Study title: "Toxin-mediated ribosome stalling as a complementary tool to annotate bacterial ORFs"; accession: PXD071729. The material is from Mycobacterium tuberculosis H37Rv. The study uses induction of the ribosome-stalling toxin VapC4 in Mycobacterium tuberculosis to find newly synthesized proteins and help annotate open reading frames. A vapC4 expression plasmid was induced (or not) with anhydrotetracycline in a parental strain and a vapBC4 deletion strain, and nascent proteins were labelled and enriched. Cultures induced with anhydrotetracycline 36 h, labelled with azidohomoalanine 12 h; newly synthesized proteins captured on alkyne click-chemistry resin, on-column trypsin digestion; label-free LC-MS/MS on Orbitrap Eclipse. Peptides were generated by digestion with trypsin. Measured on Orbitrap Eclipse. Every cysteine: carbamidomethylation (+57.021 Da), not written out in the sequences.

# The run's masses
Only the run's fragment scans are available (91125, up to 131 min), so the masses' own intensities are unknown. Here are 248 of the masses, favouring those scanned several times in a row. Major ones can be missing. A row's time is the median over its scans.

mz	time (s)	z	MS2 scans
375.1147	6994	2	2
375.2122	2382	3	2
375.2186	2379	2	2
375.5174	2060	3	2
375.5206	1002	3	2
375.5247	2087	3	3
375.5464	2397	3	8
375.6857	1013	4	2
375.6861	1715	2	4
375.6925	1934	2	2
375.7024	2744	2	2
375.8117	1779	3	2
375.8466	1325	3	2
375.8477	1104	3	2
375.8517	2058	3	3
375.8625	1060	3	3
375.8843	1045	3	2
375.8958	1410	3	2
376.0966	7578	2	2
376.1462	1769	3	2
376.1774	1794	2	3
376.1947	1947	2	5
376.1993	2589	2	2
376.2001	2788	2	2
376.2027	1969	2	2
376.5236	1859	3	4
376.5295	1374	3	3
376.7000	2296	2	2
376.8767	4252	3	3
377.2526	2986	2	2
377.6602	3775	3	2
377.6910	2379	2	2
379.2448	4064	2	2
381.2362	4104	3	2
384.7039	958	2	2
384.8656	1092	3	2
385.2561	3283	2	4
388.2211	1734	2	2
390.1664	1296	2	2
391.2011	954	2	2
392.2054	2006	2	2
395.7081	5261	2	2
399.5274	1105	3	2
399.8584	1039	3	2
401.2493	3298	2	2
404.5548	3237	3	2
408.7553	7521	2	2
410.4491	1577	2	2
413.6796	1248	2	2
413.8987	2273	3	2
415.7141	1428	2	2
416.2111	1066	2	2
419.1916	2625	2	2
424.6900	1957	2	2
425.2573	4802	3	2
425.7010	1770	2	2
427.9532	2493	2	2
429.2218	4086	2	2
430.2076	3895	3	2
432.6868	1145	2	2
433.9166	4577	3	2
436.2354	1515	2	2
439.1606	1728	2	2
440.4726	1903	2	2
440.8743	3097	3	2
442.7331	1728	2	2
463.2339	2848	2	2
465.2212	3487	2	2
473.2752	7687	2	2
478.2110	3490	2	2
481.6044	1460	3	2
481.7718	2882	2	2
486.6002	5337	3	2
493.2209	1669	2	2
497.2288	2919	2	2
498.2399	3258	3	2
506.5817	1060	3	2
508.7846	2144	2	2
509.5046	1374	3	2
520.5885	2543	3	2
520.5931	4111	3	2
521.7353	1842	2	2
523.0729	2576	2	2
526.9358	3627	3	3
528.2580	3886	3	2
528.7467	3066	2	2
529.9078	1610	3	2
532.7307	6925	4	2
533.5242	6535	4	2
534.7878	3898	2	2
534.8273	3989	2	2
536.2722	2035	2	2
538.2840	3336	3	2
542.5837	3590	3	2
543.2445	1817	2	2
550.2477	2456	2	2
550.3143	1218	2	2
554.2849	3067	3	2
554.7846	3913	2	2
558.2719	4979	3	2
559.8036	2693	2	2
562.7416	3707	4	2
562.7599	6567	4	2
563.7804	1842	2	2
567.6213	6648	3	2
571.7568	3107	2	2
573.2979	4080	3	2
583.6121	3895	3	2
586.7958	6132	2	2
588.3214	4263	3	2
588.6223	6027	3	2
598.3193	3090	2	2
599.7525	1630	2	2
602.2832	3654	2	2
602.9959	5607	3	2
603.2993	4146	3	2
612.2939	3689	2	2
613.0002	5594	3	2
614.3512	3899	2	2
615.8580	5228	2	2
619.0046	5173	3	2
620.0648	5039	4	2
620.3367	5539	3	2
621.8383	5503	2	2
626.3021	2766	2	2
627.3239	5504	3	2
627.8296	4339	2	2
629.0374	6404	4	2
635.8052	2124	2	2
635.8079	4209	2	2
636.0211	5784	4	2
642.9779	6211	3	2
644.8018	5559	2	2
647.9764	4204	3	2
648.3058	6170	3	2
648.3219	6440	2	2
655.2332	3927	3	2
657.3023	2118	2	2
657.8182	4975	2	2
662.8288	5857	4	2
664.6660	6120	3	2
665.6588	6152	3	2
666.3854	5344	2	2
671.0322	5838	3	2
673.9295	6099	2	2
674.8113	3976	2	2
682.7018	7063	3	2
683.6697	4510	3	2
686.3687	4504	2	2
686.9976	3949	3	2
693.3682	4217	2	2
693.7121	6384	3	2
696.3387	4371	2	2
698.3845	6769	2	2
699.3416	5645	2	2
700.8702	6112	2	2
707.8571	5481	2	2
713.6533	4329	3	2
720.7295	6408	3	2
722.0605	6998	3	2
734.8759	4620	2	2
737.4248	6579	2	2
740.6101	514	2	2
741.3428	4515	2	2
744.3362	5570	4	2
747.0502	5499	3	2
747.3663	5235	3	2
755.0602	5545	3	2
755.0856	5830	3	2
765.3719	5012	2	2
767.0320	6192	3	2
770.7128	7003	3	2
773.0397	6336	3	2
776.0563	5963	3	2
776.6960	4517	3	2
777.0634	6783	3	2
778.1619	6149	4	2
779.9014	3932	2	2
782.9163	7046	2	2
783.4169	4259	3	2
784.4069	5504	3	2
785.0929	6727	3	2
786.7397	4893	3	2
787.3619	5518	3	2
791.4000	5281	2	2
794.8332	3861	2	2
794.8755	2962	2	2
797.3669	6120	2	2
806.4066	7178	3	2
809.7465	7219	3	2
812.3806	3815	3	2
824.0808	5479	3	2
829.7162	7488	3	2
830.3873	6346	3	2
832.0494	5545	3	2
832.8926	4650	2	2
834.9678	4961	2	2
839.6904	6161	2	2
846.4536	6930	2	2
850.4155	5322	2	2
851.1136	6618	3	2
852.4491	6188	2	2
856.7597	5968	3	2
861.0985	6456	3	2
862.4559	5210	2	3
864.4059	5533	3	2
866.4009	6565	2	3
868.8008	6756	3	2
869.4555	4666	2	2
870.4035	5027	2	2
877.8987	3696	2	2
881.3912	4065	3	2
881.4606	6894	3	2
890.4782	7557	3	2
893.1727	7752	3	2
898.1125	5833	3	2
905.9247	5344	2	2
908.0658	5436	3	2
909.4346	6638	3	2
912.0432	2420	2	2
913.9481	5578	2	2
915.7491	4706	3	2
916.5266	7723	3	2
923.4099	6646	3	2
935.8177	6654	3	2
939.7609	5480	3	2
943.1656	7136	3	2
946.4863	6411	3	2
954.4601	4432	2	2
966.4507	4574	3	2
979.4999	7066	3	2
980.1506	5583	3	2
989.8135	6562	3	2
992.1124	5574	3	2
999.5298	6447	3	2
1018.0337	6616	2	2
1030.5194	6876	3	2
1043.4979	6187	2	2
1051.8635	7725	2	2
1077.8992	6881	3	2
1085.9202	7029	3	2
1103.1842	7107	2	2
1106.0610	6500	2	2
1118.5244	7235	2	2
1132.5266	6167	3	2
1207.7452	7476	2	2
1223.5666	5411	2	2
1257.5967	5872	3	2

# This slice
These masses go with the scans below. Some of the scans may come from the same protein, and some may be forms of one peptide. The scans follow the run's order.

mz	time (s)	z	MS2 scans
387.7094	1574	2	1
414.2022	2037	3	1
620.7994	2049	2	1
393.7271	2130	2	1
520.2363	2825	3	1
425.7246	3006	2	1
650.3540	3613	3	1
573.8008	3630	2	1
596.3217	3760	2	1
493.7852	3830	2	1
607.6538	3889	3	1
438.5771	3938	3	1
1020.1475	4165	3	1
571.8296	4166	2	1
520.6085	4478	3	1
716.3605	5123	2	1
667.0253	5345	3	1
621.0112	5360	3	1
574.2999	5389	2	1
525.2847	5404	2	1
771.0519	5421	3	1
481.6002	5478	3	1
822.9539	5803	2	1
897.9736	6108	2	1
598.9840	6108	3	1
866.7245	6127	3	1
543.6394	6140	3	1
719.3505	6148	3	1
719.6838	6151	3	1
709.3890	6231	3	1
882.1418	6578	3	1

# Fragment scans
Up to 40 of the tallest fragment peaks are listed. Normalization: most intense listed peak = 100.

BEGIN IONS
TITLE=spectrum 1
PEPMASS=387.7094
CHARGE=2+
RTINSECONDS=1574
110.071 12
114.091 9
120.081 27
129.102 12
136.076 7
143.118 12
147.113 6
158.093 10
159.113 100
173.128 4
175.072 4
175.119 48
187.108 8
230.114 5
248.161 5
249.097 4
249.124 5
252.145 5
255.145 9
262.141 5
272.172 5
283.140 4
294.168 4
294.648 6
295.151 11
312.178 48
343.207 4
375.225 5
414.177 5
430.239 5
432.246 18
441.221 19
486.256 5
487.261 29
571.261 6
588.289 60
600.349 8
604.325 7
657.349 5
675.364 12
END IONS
Matches:
1. SSLGSAPR (0.99)
From: Polyketide synthetase MbtD (Polyketide synthase) (mbtD, P71719)
Peak annotations: 175.119 [y1]; 272.172 [y2]; 343.207 [y3]; 430.239 [y4]; 487.261 [y5]; 600.349 [y6]; 175.072 [b2]; 158.093 [y1-NH3]; 255.145 [y2-NH3]

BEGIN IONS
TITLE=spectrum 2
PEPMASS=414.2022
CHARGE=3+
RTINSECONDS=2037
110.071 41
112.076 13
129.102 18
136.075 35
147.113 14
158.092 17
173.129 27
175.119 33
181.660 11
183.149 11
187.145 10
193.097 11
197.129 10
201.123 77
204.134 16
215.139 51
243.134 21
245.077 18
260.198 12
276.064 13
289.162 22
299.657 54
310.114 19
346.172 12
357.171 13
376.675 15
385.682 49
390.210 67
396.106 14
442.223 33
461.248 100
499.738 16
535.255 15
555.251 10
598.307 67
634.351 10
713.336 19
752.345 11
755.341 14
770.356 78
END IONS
Matches:
1. LEDIGDHATGGR (0.99)
From: Putative S-adenosyl-L-methionine-dependent methyltransferase Rv3399 (Rv3399, P9WFH1) (or a close relative)
Peak annotations: 175.119 [y1]; 289.162 [y3]; 390.210 [y4]; 461.248 [y5]; 598.307 [y6]; 299.657 [y6++]; 713.336 [y7]; 357.171 [y7++]; 770.356 [y8]; 385.682 [y8++]; 442.223 [y9++]; 499.738 [y10++]; 243.134 [b2]; 158.092 [y1-NH3]; 752.345 [y8-H2O]; 376.675 [y8-H2O++]; 555.251 [y11-H2O++]; 215.139 [a2]; 245.077 [int. ED]; 310.114 [int. GDH]; 110.071 [imm H]

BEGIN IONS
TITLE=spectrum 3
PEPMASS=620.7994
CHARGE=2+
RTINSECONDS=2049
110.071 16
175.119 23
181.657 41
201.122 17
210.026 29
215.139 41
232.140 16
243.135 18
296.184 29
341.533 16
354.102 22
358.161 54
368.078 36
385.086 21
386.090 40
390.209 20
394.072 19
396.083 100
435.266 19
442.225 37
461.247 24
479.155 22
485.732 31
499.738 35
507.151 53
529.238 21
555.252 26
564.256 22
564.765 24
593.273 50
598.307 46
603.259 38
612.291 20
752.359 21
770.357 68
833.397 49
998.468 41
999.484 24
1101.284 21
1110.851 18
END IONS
The same neutral mass as scan 2, in a different charge state and at about the same time. The peaks in common include scan 2's b2, y1, y4, y5, y6, y8, y9++ and y10++.
Matches:
1. LEDIGDHATGGR (0.99)
From: Putative S-adenosyl-L-methionine-dependent methyltransferase Rv3399 (Rv3399, P9WFH1) (or a close relative)
Peak annotations: 175.119 [y1]; 232.140 [y2]; 390.209 [y4]; 461.247 [y5]; 598.307 [y6]; 770.357 [y8]; 442.225 [y9++]; 998.468 [y10]; 499.738 [y10++]; 564.256 [y11++]; 243.135 [b2]; 358.161 [b3]; 555.252 [y11-H2O++]; 215.139 [a2]; 612.291 [prec-NH3++]; 110.071 [imm H]

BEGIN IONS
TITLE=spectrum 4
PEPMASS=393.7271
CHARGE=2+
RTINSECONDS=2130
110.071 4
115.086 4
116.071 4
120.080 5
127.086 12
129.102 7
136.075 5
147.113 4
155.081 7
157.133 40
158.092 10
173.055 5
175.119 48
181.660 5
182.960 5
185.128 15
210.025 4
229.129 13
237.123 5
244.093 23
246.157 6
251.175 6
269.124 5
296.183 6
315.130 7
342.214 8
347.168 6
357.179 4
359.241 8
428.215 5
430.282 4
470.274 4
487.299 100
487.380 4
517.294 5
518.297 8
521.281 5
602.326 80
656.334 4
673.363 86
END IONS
Matches:
1. IADQLAR (0.85)
2. IADQIAR (0.10)
From: Chorismate synthase (aroC, P9WPY1)
Peak annotations (first sequence): 175.119 [y1]; 246.157 [y2]; 359.241 [y3]; 487.299 [y4]; 602.326 [y5]; 673.363 [y6]; 185.128 [b2]; 428.215 [b4]; 158.092 [y1-NH3]; 229.129 [y2-NH3]; 342.214 [y3-NH3]; 470.274 [y4-NH3]; 656.334 [y6-NH3]; 157.133 [a2]; 244.093 [int. DQ]; 315.130 [int. ADQ]; 357.179 [int. DQL]

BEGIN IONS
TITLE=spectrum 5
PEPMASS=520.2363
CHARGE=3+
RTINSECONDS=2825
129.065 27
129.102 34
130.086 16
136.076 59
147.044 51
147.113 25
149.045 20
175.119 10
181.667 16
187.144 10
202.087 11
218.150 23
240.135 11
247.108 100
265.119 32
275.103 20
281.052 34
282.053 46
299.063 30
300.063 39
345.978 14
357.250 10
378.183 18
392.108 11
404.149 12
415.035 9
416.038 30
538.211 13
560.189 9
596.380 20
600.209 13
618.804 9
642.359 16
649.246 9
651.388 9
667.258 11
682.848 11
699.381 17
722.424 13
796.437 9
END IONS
Matches:
1. AHDEM[Oxidation]YPGPDGVVR (0.90)
From: Chorismate synthase (aroC, P9WPY1)
Peak annotations: 175.119 [y1]; 642.359 [y6]; 699.381 [y7]; 796.437 [y8]; 600.209 [b5]; 136.076 [imm Y]

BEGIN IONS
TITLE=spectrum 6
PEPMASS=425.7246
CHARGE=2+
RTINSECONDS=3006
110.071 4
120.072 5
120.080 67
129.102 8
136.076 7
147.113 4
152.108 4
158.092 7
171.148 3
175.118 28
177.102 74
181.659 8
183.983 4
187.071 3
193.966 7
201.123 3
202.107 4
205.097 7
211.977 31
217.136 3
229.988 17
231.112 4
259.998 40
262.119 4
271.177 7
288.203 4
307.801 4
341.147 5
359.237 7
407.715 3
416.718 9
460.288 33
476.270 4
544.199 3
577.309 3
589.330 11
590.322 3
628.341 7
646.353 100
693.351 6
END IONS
Matches:
1. GFGETALR (0.99)
From: Polyketide synthetase MbtD (Polyketide synthase) (mbtD, P71719)
Peak annotations: 175.118 [y1]; 288.203 [y2]; 359.237 [y3]; 460.288 [y4]; 589.330 [y5]; 646.353 [y6]; 205.097 [b2]; 262.119 [b3]; 158.092 [y1-NH3]; 271.177 [y2-NH3]; 628.341 [y6-H2O]; 177.102 [a2]; 416.718 [prec-H2O++]; 187.071 [int. GE]; 120.080 [imm F]

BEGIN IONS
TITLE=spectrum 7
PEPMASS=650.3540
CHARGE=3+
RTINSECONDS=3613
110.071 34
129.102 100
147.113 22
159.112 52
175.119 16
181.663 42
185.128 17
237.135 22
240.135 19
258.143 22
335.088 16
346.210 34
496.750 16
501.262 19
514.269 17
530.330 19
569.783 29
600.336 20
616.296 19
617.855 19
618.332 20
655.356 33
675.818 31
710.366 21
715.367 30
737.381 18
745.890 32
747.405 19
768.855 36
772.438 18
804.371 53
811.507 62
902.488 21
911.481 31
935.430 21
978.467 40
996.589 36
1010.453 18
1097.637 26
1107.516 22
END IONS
Matches:
1. KSVADDVHTGQPALALAQK (0.99)
From: Nucleoside triphosphate pyrophosphohydrolase (mazG, P96379)
Peak annotations: 147.113 [y1]; 346.210 [y3]; 530.330 [y5]; 811.507 [y8]; 996.589 [y10]; 1097.637 [y11]; 617.855 [y12++]; 501.262 [b5]; 616.296 [b6]; 715.367 [b7]; 569.783 [b11++]; 710.366 [b14++]; 745.890 [b15++]; 129.102 [y1-H2O]; 258.143 [y2-NH3]; 496.750 [b10-H2O++]; 737.381 [b15-NH3++]; 185.128 [int. AL]; 237.135 [int. VH]; 110.071 [imm H]

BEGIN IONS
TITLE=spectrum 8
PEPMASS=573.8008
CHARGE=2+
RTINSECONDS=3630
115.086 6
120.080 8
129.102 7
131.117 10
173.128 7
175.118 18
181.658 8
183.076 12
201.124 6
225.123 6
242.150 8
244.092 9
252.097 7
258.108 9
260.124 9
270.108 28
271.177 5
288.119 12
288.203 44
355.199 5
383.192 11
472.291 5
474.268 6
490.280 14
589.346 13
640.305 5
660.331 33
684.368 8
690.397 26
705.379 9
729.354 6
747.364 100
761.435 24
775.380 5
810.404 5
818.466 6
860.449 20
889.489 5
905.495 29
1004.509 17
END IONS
Matches:
1. AADQATVAMLR (0.99)
From: Polyketide synthetase MbtD (Polyketide synthase) (mbtD, P71719)
Peak annotations: 175.118 [y1]; 288.203 [y2]; 490.280 [y4]; 589.346 [y5]; 690.397 [y6]; 761.435 [y7]; 889.489 [y8]; 1004.509 [y9]; 258.108 [b3]; 271.177 [y2-NH3]; 115.086 [a2]

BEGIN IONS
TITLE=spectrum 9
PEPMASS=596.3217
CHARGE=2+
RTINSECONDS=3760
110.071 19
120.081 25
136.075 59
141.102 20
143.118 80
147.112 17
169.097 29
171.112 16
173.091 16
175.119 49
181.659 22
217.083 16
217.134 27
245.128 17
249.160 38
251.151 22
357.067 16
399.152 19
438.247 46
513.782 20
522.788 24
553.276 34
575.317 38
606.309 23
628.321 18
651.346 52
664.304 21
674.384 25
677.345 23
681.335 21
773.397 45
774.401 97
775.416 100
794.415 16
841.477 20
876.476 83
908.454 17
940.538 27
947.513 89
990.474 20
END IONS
Matches:
1. FPATTVTEVAR (0.99)
From: Polyketide synthetase MbtD (Polyketide synthase) (mbtD, P71719)
Peak annotations: 175.119 [y1]; 575.317 [y5]; 674.384 [y6]; 876.476 [y8]; 947.513 [y9]; 522.788 [y10++]; 245.128 [b2]; 513.782 [y10-H2O++]; 217.134 [a2]; 120.081 [imm F]

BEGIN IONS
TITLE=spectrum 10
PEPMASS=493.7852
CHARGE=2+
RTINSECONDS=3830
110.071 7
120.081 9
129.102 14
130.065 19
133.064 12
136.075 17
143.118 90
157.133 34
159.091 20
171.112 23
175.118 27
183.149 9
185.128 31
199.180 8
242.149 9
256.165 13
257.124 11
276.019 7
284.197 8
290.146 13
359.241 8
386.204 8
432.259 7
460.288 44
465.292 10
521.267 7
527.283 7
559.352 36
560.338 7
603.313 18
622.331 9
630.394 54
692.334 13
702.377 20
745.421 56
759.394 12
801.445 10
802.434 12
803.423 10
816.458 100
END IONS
Matches:
1. GIADAVTIAR (0.99)
From: Polyketide synthetase MbtD (Polyketide synthase) (mbtD, P71719)
Peak annotations: 175.118 [y1]; 359.241 [y3]; 460.288 [y4]; 559.352 [y5]; 630.394 [y6]; 745.421 [y7]; 816.458 [y8]; 171.112 [b2]; 242.149 [b3]; 527.283 [b6]; 143.118 [a2]
Likely co-fragmented peptide: ALVVVVDDR [z=2] - 185.128 [b2]; 284.197 [b3]; 290.146 [y2]; 603.313 [y5]; 702.377 [y6]; 801.445 [y7]

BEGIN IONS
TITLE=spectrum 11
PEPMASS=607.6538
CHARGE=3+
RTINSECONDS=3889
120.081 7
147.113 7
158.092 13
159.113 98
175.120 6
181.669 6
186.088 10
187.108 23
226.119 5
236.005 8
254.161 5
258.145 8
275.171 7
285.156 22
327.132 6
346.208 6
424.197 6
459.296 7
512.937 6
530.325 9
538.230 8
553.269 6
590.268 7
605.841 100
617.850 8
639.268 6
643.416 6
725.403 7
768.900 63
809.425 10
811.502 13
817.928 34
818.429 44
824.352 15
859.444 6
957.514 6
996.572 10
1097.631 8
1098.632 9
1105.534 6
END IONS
Against scan 7, the neutral mass is about 128.10 Da lighter. The peaks in common include scan 7's y1, y3, y5, y8, y11 and y12++.
Matches:
1. SVADDVHTGQPALALAQK (0.99)
From: Nucleoside triphosphate pyrophosphohydrolase (mazG, P96379)
Peak annotations: 147.113 [y1]; 275.171 [y2]; 346.208 [y3]; 459.296 [y4]; 530.325 [y5]; 643.416 [y6]; 811.502 [y8]; 1097.631 [y11]; 617.850 [y12++]; 817.928 [y16++]; 187.108 [b2]; 258.145 [b3]; 159.113 [a2]; 424.197 [int. HTGQ]; 818.429 [y16++ M+1]; 1098.632 [y11 M+1]

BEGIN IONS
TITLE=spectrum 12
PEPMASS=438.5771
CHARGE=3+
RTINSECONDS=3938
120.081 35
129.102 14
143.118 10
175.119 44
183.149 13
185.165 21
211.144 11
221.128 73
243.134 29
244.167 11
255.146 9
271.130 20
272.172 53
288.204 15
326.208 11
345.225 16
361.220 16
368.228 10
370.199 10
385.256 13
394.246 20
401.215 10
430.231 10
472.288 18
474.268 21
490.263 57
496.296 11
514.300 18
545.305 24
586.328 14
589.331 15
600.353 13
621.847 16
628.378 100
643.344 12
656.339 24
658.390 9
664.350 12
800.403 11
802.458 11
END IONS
Matches:
1. AADRLELAEGLR (0.99)
From: Polyketide synthetase MbtD (Polyketide synthase) (mbtD, P71719)
Peak annotations: 175.119 [y1]; 288.204 [y2]; 345.225 [y3]; 474.268 [y4]; 545.305 [y5]; 658.390 [y6]; 586.328 [y10++]; 621.847 [y11++]; 656.339 [b6]; 255.146 [b5-H2O++]
Likely co-fragmented peptide: KPPAFEELEPR [z=3] - 272.172 [y2]; 394.246 [b4]; 401.215 [y3]; 514.300 [y4]; 643.344 [y5]

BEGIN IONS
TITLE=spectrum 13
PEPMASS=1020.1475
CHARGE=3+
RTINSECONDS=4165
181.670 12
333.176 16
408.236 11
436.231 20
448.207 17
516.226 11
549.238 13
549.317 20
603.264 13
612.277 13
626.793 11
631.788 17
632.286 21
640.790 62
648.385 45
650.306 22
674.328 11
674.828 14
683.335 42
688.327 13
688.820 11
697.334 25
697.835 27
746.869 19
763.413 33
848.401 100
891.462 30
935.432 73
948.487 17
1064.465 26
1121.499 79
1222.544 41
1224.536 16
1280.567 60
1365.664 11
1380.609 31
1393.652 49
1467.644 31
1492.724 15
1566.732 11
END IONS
Matches:
1. LANHLVDQGCDGLVVSGTTGESPTTTDGEK (0.99)
From: 4-hydroxy-tetrahydrodipicolinate synthase (dapA, P9WP25)
Peak annotations: 333.176 [y3]; 448.207 [y4]; 650.306 [y6]; 848.401 [y8]; 935.432 [y9]; 1064.465 [y10]; 1121.499 [y11]; 1222.544 [y12]; 1380.609 [y14]; 1467.644 [y15]; 1566.732 [y16]; 436.231 [b4]; 549.317 [b5]; 648.385 [b6]; 763.413 [b7]; 891.462 [b8]; 948.487 [b9]; 612.277 [b11++]; 1280.567 [b12]; 640.790 [b12++]; 1393.652 [b13]; 697.334 [b13++]; 1492.724 [b14]; 746.869 [b14++]; 632.286 [y6-H2O]; 603.264 [b11-H2O++]; 631.788 [b12-H2O++]; 688.327 [b13-H2O++]; 688.820 [b13-NH3++]; 408.236 [a4]; 1365.664 [a13]; 697.835 [b13++ M+1]

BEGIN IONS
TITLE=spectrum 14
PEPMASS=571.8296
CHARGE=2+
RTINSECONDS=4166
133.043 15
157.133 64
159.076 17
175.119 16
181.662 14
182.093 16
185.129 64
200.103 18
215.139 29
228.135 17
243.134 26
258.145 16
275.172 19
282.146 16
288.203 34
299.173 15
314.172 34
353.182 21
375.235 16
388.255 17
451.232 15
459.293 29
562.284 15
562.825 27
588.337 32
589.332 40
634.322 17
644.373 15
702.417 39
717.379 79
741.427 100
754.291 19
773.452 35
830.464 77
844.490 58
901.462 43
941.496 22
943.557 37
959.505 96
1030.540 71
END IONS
Matches:
1. QAVAAIVDTVR (0.99)
From: Polyketide synthetase MbtD (Polyketide synthase) (mbtD, P71719)
Peak annotations: 175.119 [y1]; 375.235 [y3]; 589.332 [y5]; 702.417 [y6]; 773.452 [y7]; 844.490 [y8]; 943.557 [y9]; 200.103 [b2]; 299.173 [b3]; 182.093 [b2-H2O]; 282.146 [b3-NH3]; 353.182 [b4-NH3]; 562.825 [prec-H2O++]
Likely co-fragmented peptide: LAELEEALQK [z=2] - 185.129 [b2]; 275.172 [y2]; 314.172 [b3]; 388.255 [y3]; 459.293 [y4]; 588.337 [y5]; 717.379 [y6]; 830.464 [y7]; 959.505 [y8]; 1030.540 [y9]

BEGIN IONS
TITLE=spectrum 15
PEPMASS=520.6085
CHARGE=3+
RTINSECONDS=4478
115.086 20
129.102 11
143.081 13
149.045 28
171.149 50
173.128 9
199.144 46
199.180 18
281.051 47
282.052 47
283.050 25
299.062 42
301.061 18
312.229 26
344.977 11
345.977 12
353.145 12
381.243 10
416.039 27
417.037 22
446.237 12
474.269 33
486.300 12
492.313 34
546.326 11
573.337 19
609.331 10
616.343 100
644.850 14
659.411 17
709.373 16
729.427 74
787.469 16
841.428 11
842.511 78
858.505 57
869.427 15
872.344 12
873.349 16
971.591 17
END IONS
Matches:
1. AAEADMIAQIEAAKK (0.99)
From: Chorismate synthase (aroC, P9WPY1)
Peak annotations: 546.326 [y5]; 659.411 [y6]; 787.469 [y7]; 858.505 [y8]; 971.591 [y9]; 486.300 [y9++]; 609.331 [y11++]; 644.850 [y12++]; 709.373 [y13++]; 143.081 [b2]; 129.102 [y1-H2O]; 115.086 [a2]
Likely co-fragmented peptide: VVILGLNGAGK [z=2] - 199.144 [b2]; 312.229 [b3]; 446.237 [y5]; 616.343 [y7]; 729.427 [y8]; 842.511 [y9]

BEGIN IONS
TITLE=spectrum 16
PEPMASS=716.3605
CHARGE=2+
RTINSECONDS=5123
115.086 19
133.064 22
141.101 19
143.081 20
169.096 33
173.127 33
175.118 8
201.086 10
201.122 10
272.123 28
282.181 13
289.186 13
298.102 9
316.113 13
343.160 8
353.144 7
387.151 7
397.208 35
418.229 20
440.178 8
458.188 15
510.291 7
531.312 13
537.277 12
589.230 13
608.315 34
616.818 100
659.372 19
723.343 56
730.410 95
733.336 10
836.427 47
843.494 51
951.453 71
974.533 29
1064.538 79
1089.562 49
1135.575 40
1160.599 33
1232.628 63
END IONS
Against scan 15, this peptide measures about 128.10 Da lighter. Shared peaks include that scan's b2. Shifted by that mass: that scan's y5 to 418.229 (y4 here), y6 to 531.312 (y5 here), y7 to 659.372 (y6 here), y8 to 730.410 (y7 here), y9 to 843.494 (y8 here).
Matches:
1. AAEADMIAQIEAAK (0.99)
From: Chorismate synthase (aroC, P9WPY1)
Peak annotations: 289.186 [y3]; 418.229 [y4]; 531.312 [y5]; 659.372 [y6]; 730.410 [y7]; 843.494 [y8]; 974.533 [y9]; 1089.562 [y10]; 1160.599 [y11]; 143.081 [b2]; 272.123 [b3]; 343.160 [b4]; 458.188 [b5]; 589.230 [b6]; 201.122 [y2-NH3]; 440.178 [b5-H2O]; 115.086 [a2]; 298.102 [int. EAD-H2O]; 316.113 [int. EAD]; 387.151 [int. AEAD]
Likely co-fragmented peptide: TVPALDIDAYAQR [z=2] - 175.118 [y1]; 537.277 [y4]; 608.315 [y5]; 723.343 [y6]; 836.427 [y7]; 951.453 [y8]; 1064.538 [y9]; 1135.575 [y10]; 1232.628 [y11]

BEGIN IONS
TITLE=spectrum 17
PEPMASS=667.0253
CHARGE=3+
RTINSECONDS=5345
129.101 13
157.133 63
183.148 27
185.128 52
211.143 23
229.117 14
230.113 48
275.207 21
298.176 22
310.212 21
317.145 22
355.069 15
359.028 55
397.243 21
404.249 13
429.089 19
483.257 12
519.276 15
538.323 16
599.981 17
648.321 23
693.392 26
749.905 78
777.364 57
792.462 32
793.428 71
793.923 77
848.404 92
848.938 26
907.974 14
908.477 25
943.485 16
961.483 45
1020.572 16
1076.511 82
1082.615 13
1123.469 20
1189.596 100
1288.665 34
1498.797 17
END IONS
Matches:
1. LATQSPLVLDLAEEDEKK (0.99)
From: Putative S-adenosyl-L-methionine-dependent methyltransferase Rv3399 (Rv3399, P9WFH1) (or a close relative)
Peak annotations: 275.207 [y2]; 404.249 [y3]; 519.276 [y4]; 648.321 [y5]; 777.364 [y6]; 848.404 [y7]; 961.483 [y8]; 1076.511 [y9]; 1189.596 [y10]; 1288.665 [y11]; 1498.797 [y13]; 749.905 [y13++]; 793.428 [y14++]; 907.974 [y16++]; 943.485 [y17++]; 185.128 [b2]; 129.101 [y1-H2O]; 848.938 [y15-NH3++]; 483.257 [b5-H2O]; 693.392 [b7-H2O]; 792.462 [b8-H2O]; 1020.572 [b10-H2O]; 157.133 [a2]; 183.148 [int. PL-CO]; 211.143 [int. PL]; 229.117 [int. LD]; 230.113 [int. TQ]; 298.176 [int. SPL]; 310.212 [int. PLV]; 317.145 [int. TQS]; 397.243 [int. SPLV]; 538.323 [int. PLVLD]; 793.923 [y14++ M+1]; 908.477 [y16++ M+1]

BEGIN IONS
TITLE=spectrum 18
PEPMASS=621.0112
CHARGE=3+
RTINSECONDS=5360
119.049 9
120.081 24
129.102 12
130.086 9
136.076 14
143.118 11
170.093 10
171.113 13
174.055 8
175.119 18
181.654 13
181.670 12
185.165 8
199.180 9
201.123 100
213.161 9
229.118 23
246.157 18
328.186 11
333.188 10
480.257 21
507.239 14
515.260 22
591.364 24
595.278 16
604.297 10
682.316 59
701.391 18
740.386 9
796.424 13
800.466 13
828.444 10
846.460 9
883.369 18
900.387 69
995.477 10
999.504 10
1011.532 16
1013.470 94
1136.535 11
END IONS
Matches:
1. VAVLLSAHAEELIGPDAR (0.90)
From: Polyketide synthetase MbtD (Polyketide synthase) (mbtD, P71719)
Peak annotations: 175.119 [y1]; 246.157 [y2]; 515.260 [y5]; 999.504 [y9]; 604.297 [y11++]; 796.424 [y15++]; 171.113 [b2]; 143.118 [a2]

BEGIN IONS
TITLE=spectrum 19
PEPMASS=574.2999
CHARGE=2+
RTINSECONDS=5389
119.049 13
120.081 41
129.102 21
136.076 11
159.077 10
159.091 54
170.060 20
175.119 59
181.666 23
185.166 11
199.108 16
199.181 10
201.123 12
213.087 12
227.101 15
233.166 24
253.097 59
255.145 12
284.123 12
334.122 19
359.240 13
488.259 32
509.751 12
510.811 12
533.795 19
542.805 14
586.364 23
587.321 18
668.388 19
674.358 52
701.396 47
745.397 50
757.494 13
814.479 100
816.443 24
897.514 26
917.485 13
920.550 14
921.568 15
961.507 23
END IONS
Matches:
1. WM[Oxidation]IDNIAIR (0.99)
From: Putative S-adenosyl-L-methionine-dependent methyltransferase Rv3399 (Rv3399, P9WFH1) (or a close relative)
Peak annotations: 175.119 [y1]; 359.240 [y3]; 586.364 [y5]; 701.396 [y6]; 814.479 [y7]; 961.507 [y8]; 334.122 [b2]; 897.514 [y8-CH4SO]; 159.091 [imm W]

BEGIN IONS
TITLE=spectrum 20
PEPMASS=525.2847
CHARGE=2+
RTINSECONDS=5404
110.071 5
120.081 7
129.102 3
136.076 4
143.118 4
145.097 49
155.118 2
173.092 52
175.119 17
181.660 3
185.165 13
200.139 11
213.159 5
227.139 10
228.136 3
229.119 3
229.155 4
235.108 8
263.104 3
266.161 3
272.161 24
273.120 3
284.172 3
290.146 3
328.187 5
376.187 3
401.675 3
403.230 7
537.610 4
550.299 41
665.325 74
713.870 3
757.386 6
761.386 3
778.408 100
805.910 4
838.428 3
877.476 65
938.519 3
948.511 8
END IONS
Matches:
1. TAVLDFIDR (0.99)
From: Nucleoside triphosphate pyrophosphohydrolase (mazG, P96379)
Peak annotations: 175.119 [y1]; 290.146 [y2]; 403.230 [y3]; 550.299 [y4]; 665.325 [y5]; 778.408 [y6]; 877.476 [y7]; 948.511 [y8]; 173.092 [b2]; 272.161 [b3]; 273.120 [y2-NH3]; 761.386 [y6-NH3]; 145.097 [a2]; 185.165 [int. VL-CO]; 213.159 [int. VL]; 229.119 [int. LD]; 235.108 [int. DF-CO]; 263.104 [int. DF]; 328.187 [int. VLD]; 376.187 [int. LDF]; 120.081 [imm F]

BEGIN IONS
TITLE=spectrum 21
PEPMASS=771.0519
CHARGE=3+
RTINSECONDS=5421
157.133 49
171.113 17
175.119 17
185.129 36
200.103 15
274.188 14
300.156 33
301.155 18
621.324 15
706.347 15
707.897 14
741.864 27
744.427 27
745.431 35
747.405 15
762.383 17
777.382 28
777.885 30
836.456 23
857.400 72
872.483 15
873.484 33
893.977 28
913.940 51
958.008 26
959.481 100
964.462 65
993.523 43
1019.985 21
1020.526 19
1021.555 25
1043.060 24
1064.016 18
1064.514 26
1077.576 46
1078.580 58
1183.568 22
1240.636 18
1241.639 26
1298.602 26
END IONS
Matches:
1. ALAQTLCAAIDSHPDTELSAAR (0.99)
From: Polyketide synthetase MbtD (Polyketide synthase) (mbtD, P71719)
Peak annotations: 175.119 [y1]; 747.405 [y7]; 959.481 [y9]; 1183.568 [y11]; 1298.602 [y12]; 706.347 [y13++]; 741.864 [y14++]; 777.382 [y15++]; 857.400 [y16++]; 913.940 [y17++]; 964.462 [y18++]; 1064.016 [y20++]; 185.129 [b2]; 1019.985 [y19-NH3++]; 157.133 [a2]; 200.103 [int. AQ]; 300.156 [int. AID]; 777.885 [y15++ M+1]; 1064.514 [y20++ M+1]

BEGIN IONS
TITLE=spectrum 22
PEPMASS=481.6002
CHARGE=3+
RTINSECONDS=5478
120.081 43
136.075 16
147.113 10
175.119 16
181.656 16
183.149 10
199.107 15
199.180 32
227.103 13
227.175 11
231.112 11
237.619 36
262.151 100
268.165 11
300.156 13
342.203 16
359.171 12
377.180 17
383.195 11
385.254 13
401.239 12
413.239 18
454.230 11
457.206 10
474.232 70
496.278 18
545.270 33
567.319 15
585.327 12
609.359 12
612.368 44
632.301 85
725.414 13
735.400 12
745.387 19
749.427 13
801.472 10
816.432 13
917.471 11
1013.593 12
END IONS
Matches:
1. LLDAITALSAPDSR (0.99)
From: Putative S-adenosyl-L-methionine-dependent methyltransferase Rv3399 (Rv3399, P9WFH1) (or a close relative)
Peak annotations: 175.119 [y1]; 262.151 [y2]; 377.180 [y3]; 474.232 [y4]; 237.619 [y4++]; 545.270 [y5]; 632.301 [y6]; 745.387 [y7]; 816.432 [y8]; 917.471 [y9]; 227.175 [b2]; 342.203 [b3]; 413.239 [b4]; 359.171 [y3-H2O]; 457.206 [y4-NH3]; 609.359 [b6-H2O]; 199.180 [a2]; 300.156 [int. LDA]

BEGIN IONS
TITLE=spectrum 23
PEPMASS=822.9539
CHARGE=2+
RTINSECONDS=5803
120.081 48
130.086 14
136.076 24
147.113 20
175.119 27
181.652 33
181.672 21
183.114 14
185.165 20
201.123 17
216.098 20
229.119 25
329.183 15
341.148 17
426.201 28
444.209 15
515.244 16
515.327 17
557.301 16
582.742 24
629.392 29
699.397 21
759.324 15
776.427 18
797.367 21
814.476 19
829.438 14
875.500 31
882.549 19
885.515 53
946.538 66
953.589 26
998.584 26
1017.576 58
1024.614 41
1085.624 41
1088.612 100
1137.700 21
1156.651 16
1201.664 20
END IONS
Matches:
1. LDSQLAAAVM[Oxidation]GIQAIK (0.99)
From: Chorismate synthase (aroC, P9WPY1)
Peak annotations: 147.113 [y1]; 629.392 [y6]; 776.427 [y7]; 875.500 [y8]; 946.538 [y9]; 1017.576 [y10]; 1088.612 [y11]; 229.119 [b2]; 444.209 [b4]; 130.086 [y1-NH3]; 1024.614 [y11-CH4SO]; 1137.700 [y12-CH4SO]; 426.201 [b4-H2O]; 201.123 [a2]; 216.098 [int. SQ]; 329.183 [int. SQL]

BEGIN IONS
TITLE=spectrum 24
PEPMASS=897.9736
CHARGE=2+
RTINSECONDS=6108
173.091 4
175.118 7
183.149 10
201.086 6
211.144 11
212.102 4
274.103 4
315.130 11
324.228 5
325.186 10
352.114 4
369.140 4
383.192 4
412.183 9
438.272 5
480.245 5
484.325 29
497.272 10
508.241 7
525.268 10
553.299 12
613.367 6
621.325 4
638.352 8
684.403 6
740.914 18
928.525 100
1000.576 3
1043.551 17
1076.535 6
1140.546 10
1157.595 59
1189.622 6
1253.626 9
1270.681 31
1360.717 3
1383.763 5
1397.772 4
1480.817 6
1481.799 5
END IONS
Matches:
1. AENPLINDPFAEPLVR (0.99)
From: Putative S-adenosyl-L-methionine-dependent methyltransferase Rv3399 (Rv3399, P9WFH1) (or a close relative)
Peak annotations: 175.118 [y1]; 484.325 [y4]; 613.367 [y5]; 684.403 [y6]; 928.525 [y8]; 1043.551 [y9]; 1157.595 [y10]; 1270.681 [y11]; 1383.763 [y12]; 1480.817 [y13]; 740.914 [y13++]; 201.086 [b2]; 315.130 [b3]; 412.183 [b4]; 525.268 [b5]; 638.352 [b6]; 508.241 [b5-NH3]; 621.325 [b6-NH3]; 173.091 [a2]; 497.272 [a5]; 183.149 [int. PL-CO]; 211.144 [int. PL]; 212.102 [int. NP]; 324.228 [int. PLI]; 325.186 [int. NPL]; 438.272 [int. NPLI]; 553.299 [int. PLIND]

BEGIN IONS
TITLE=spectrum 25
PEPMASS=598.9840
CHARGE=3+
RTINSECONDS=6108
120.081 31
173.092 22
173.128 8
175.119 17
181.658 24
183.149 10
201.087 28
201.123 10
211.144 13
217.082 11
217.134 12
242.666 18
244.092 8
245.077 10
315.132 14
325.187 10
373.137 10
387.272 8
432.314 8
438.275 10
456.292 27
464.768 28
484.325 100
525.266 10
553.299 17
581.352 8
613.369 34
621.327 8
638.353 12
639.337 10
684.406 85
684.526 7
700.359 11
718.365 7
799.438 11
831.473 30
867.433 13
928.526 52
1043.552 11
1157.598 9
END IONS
Same neutral mass as scan 24, at another charge and at about the same time. Shared peaks include scan 24's b6, y1, y4, y5, y6, y8, y9 and y10.
Matches:
1. AENPLINDPFAEPLVR (0.99)
From: Putative S-adenosyl-L-methionine-dependent methyltransferase Rv3399 (Rv3399, P9WFH1) (or a close relative)
Peak annotations: 175.119 [y1]; 387.272 [y3]; 484.325 [y4]; 242.666 [y4++]; 613.369 [y5]; 684.406 [y6]; 831.473 [y7]; 928.526 [y8]; 464.768 [y8++]; 1043.552 [y9]; 1157.598 [y10]; 201.087 [b2]; 315.132 [b3]; 525.266 [b5]; 638.353 [b6]; 621.327 [b6-NH3]; 173.092 [a2]; 183.149 [int. PL-CO]; 211.144 [int. PL]; 244.092 [int. EN]; 325.187 [int. NPL]; 553.299 [int. PLIND]; 120.081 [imm F]

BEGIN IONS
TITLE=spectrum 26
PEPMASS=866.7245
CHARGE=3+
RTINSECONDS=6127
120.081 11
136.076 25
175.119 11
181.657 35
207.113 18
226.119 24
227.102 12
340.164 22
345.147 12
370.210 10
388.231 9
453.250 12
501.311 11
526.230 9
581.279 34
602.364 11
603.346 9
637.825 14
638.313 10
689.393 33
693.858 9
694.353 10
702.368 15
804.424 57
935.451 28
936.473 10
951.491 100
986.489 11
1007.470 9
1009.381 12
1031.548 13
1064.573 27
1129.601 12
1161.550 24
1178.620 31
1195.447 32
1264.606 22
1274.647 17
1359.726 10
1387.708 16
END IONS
Matches:
1. YATDGDDDGVADPQNLFDSTLAAAR (0.90)
From: Possible membrane protein (Rv1230c, O86313)
Peak annotations: 175.119 [y1]; 388.231 [y4]; 501.311 [y5]; 602.364 [y6]; 689.393 [y7]; 804.424 [y8]; 951.491 [y9]; 1064.573 [y10]; 1178.620 [y11]; 702.368 [y13++]; 1009.381 [b10]; 1195.447 [b12]; 693.858 [y13-NH3++]; 207.113 [a2]; 226.119 [int. PQ]; 340.164 [int. PQN]; 120.081 [imm F]; 136.076 [imm Y]; 694.353 [y13-NH3++ M+1]

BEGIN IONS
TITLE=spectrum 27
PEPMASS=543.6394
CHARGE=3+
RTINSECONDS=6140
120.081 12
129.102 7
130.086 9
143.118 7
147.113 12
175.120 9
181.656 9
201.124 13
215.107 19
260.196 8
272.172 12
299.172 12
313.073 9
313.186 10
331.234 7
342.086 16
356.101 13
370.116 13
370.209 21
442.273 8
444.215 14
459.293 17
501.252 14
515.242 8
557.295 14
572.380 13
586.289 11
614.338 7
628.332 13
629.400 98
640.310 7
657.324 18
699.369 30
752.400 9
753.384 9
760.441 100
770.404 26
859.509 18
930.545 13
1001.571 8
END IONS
Compared with scan 23, this peptide measures about 16.00 Da lighter. The peaks in common include scan 23's b4, y1 and y6. Moved by the same mass: that scan's y7 to 760.441, y8 to 859.509, y9 to 930.545.
Matches:
1. LDSQLAAAVMGIQAIK (0.98)
From: Chorismate synthase (aroC, P9WPY1)
Peak annotations: 147.113 [y1]; 260.196 [y2]; 331.234 [y3]; 459.293 [y4]; 572.380 [y5]; 629.400 [y6]; 760.441 [y7]; 859.509 [y8]; 930.545 [y9]; 444.215 [b4]; 557.295 [b5]; 628.332 [b6]; 699.369 [b7]; 770.404 [b8]; 129.102 [y1-H2O]; 130.086 [y1-NH3]; 752.400 [b8-H2O]; 753.384 [b8-NH3]; 201.124 [a2]; 299.172 [int. GIQ]; 313.186 [int. QLA]; 370.209 [int. GIQA]

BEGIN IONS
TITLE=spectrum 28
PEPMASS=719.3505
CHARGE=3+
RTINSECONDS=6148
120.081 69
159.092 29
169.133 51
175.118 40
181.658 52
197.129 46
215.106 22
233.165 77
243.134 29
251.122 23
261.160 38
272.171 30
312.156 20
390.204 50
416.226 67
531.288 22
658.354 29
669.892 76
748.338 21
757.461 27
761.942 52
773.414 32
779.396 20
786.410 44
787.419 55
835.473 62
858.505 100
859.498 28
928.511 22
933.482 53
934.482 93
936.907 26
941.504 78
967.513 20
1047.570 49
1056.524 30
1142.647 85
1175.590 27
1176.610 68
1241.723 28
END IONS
Matches:
1. WETVMAADPVDPAELADVAR (0.90)
From: Chorismate synthase (aroC, P9WPY1)
Peak annotations: 175.118 [y1]; 531.288 [y5]; 773.414 [y7]; 941.504 [y9]; 1056.524 [y10]; 159.092 [imm W]
Likely co-fragmented peptide: FLELFQSDLAPR [z=2] - 261.160 [b2]; 272.171 [y2]; 390.204 [b3]; 658.354 [y6]; 786.410 [y7]; 933.482 [y8]

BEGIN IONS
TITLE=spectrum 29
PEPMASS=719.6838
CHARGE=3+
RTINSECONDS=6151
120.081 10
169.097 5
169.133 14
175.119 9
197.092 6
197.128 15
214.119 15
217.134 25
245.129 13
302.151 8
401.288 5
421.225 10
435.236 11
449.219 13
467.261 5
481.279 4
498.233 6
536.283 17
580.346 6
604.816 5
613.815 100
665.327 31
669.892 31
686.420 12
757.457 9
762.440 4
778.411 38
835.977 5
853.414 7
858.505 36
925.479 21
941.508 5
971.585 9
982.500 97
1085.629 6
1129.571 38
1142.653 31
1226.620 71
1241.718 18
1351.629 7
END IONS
Matches:
1. WETVMAADPVDPAELADVAR via the M+1 peak (0.40)
2. none of these (0.60)
From: Chorismate synthase (aroC, P9WPY1), if the peptide is right
Peak annotations: 175.119 [y1]; 941.508 [y9]; 498.233 [b4-H2O]

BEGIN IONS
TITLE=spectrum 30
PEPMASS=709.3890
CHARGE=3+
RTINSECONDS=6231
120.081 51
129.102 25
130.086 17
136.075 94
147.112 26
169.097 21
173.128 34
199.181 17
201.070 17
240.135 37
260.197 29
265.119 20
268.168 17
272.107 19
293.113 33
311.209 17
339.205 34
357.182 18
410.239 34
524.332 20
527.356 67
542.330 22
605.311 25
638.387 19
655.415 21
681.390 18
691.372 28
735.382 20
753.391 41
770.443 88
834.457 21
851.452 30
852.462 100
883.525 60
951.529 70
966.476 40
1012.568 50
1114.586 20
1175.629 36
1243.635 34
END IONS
Matches:
1. LPW[Trp->Kynurenin]PPGTVVYEIDQPAVIK (0.80)
2. none of these (0.20)
From: Putative S-adenosyl-L-methionine-dependent methyltransferase Rv3399 (Rv3399, P9WFH1) (or a close relative), if the peptide is right
Peak annotations: 147.112 [y1]; 260.197 [y2]; 527.356 [y5]; 655.415 [y6]; 770.443 [y7]; 883.525 [y8]; 1012.568 [y9]; 1175.629 [y10]; 753.391 [b7]; 852.462 [b8]; 951.529 [b9]; 1114.586 [b10]; 1243.635 [b11]; 129.102 [y1-H2O]; 130.086 [y1-NH3]; 638.387 [y6-NH3]; 735.382 [b7-H2O]; 834.457 [b8-H2O]; 169.097 [int. PA]; 265.119 [int. YE-CO]; 268.168 [int. PAV]; 293.113 [int. YE]; 136.075 [imm Y]

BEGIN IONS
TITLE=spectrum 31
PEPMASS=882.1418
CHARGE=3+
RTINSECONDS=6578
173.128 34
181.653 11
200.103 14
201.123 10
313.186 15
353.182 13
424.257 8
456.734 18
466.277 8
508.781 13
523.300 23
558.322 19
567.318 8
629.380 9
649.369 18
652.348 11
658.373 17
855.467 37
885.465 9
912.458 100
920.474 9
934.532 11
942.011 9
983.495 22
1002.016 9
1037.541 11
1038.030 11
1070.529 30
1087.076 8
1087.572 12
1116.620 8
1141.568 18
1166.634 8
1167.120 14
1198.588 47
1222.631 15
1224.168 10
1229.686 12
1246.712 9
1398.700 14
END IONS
Matches:
1. QALGVEVLSHVISIGASAPYEGPPPR (0.90)
From: Chorismate synthase (aroC, P9WPY1)
Peak annotations: 466.277 [y4]; 523.300 [y5]; 652.348 [y6]; 912.458 [y8]; 456.734 [y8++]; 983.495 [y9]; 1070.529 [y10]; 1141.568 [y11]; 1198.588 [y12]; 1398.700 [y14]; 1166.634 [y23++]; 200.103 [b2]; 313.186 [b3]; 567.318 [b11++]; 1246.712 [b12]; 353.182 [b4-NH3]; 508.781 [b10-H2O++]; 1116.620 [b11-NH3]; 558.322 [b11-H2O++]; 1229.686 [b12-NH3]; 658.373 [b13-H2O++]; 173.128 [int. LS-CO]; 201.123 [int. LS]

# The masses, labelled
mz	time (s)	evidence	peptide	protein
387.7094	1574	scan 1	SSLGSAPR	mbtD
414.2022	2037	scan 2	LEDIGDHATGGR	Rv3399 (or a close relative)
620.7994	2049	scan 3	LEDIGDHATGGR	Rv3399 (or a close relative)
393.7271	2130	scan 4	IADQLAR	aroC
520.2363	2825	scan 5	AHDEM[Oxidation]YPGPDGVVR	aroC
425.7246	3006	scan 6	GFGETALR	mbtD
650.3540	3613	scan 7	KSVADDVHTGQPALALAQK	mazG
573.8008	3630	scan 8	AADQATVAMLR	mbtD
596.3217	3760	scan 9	FPATTVTEVAR	mbtD
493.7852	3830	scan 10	GIADAVTIAR	mbtD
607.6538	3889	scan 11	SVADDVHTGQPALALAQK	mazG
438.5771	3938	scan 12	AADRLELAEGLR	mbtD
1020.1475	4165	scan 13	LANHLVDQGCDGLVVSGTTGESPTTTDGEK	dapA
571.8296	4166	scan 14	QAVAAIVDTVR	mbtD
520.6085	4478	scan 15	AAEADMIAQIEAAKK	aroC
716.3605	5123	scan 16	AAEADMIAQIEAAK	aroC
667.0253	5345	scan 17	LATQSPLVLDLAEEDEKK	Rv3399 (or a close relative)
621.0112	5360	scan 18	VAVLLSAHAEELIGPDAR	mbtD
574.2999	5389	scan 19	WM[Oxidation]IDNIAIR	Rv3399 (or a close relative)
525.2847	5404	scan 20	TAVLDFIDR	mazG
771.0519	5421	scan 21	ALAQTLCAAIDSHPDTELSAAR	mbtD
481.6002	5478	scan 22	LLDAITALSAPDSR	Rv3399 (or a close relative)
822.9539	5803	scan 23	LDSQLAAAVM[Oxidation]GIQAIK	aroC
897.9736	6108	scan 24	AENPLINDPFAEPLVR	Rv3399 (or a close relative)
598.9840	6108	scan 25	AENPLINDPFAEPLVR	Rv3399 (or a close relative)
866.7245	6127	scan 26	YATDGDDDGVADPQNLFDSTLAAAR	Possible membrane protein (O86313)
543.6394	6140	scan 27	LDSQLAAAVMGIQAIK	aroC
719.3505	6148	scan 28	WETVMAADPVDPAELADVAR	aroC
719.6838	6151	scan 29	WETVMAADPVDPAELADVAR via the M+1 peak (only a guess)	aroC, if the peptide is right
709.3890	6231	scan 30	LPW[Trp->Kynurenin]PPGTVVYEIDQPAVIK (uncertain)	Rv3399 (or a close relative), if the peptide is right
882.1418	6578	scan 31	QALGVEVLSHVISIGASAPYEGPPPR	aroC

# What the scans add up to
- Scans 1, 6, 8, 9, 10, 12, 14, 18 and 21: 9 peptides of Polyketide synthetase MbtD (Polyketide synthase) (mbtD, P71719). These scans cover residues 11-28, 37-47, 64-75, 89-96, 268-278, 498-519, 630-637, 701-711 and 850-859 of its 1004 residues.
- Scans 2, 3, 17, 19, 22, 24 and 25: 5 peptides of Putative S-adenosyl-L-methionine-dependent methyltransferase Rv3399 (Rv3399, P9WFH1). These scans cover residues 74-89, 106-126 and 239-270 of its 348 residues. Each could also come from a close relative. Scan 30 may belong here too.
- Scans 4, 5, 15, 16, 23, 27, 28 and 31: 7 peptides of Chorismate synthase (aroC, P9WPY1). These scans cover residues 33-39, 85-104, 157-182, 200-214, 244-259 and 277-290 of its 401 residues. Scan 29 may belong here too.
- Scans 7, 11 and 20: 3 peptides of Nucleoside triphosphate pyrophosphohydrolase (mazG, P96379). These scans cover residues 207-225 and 261-269 of its 325 residues.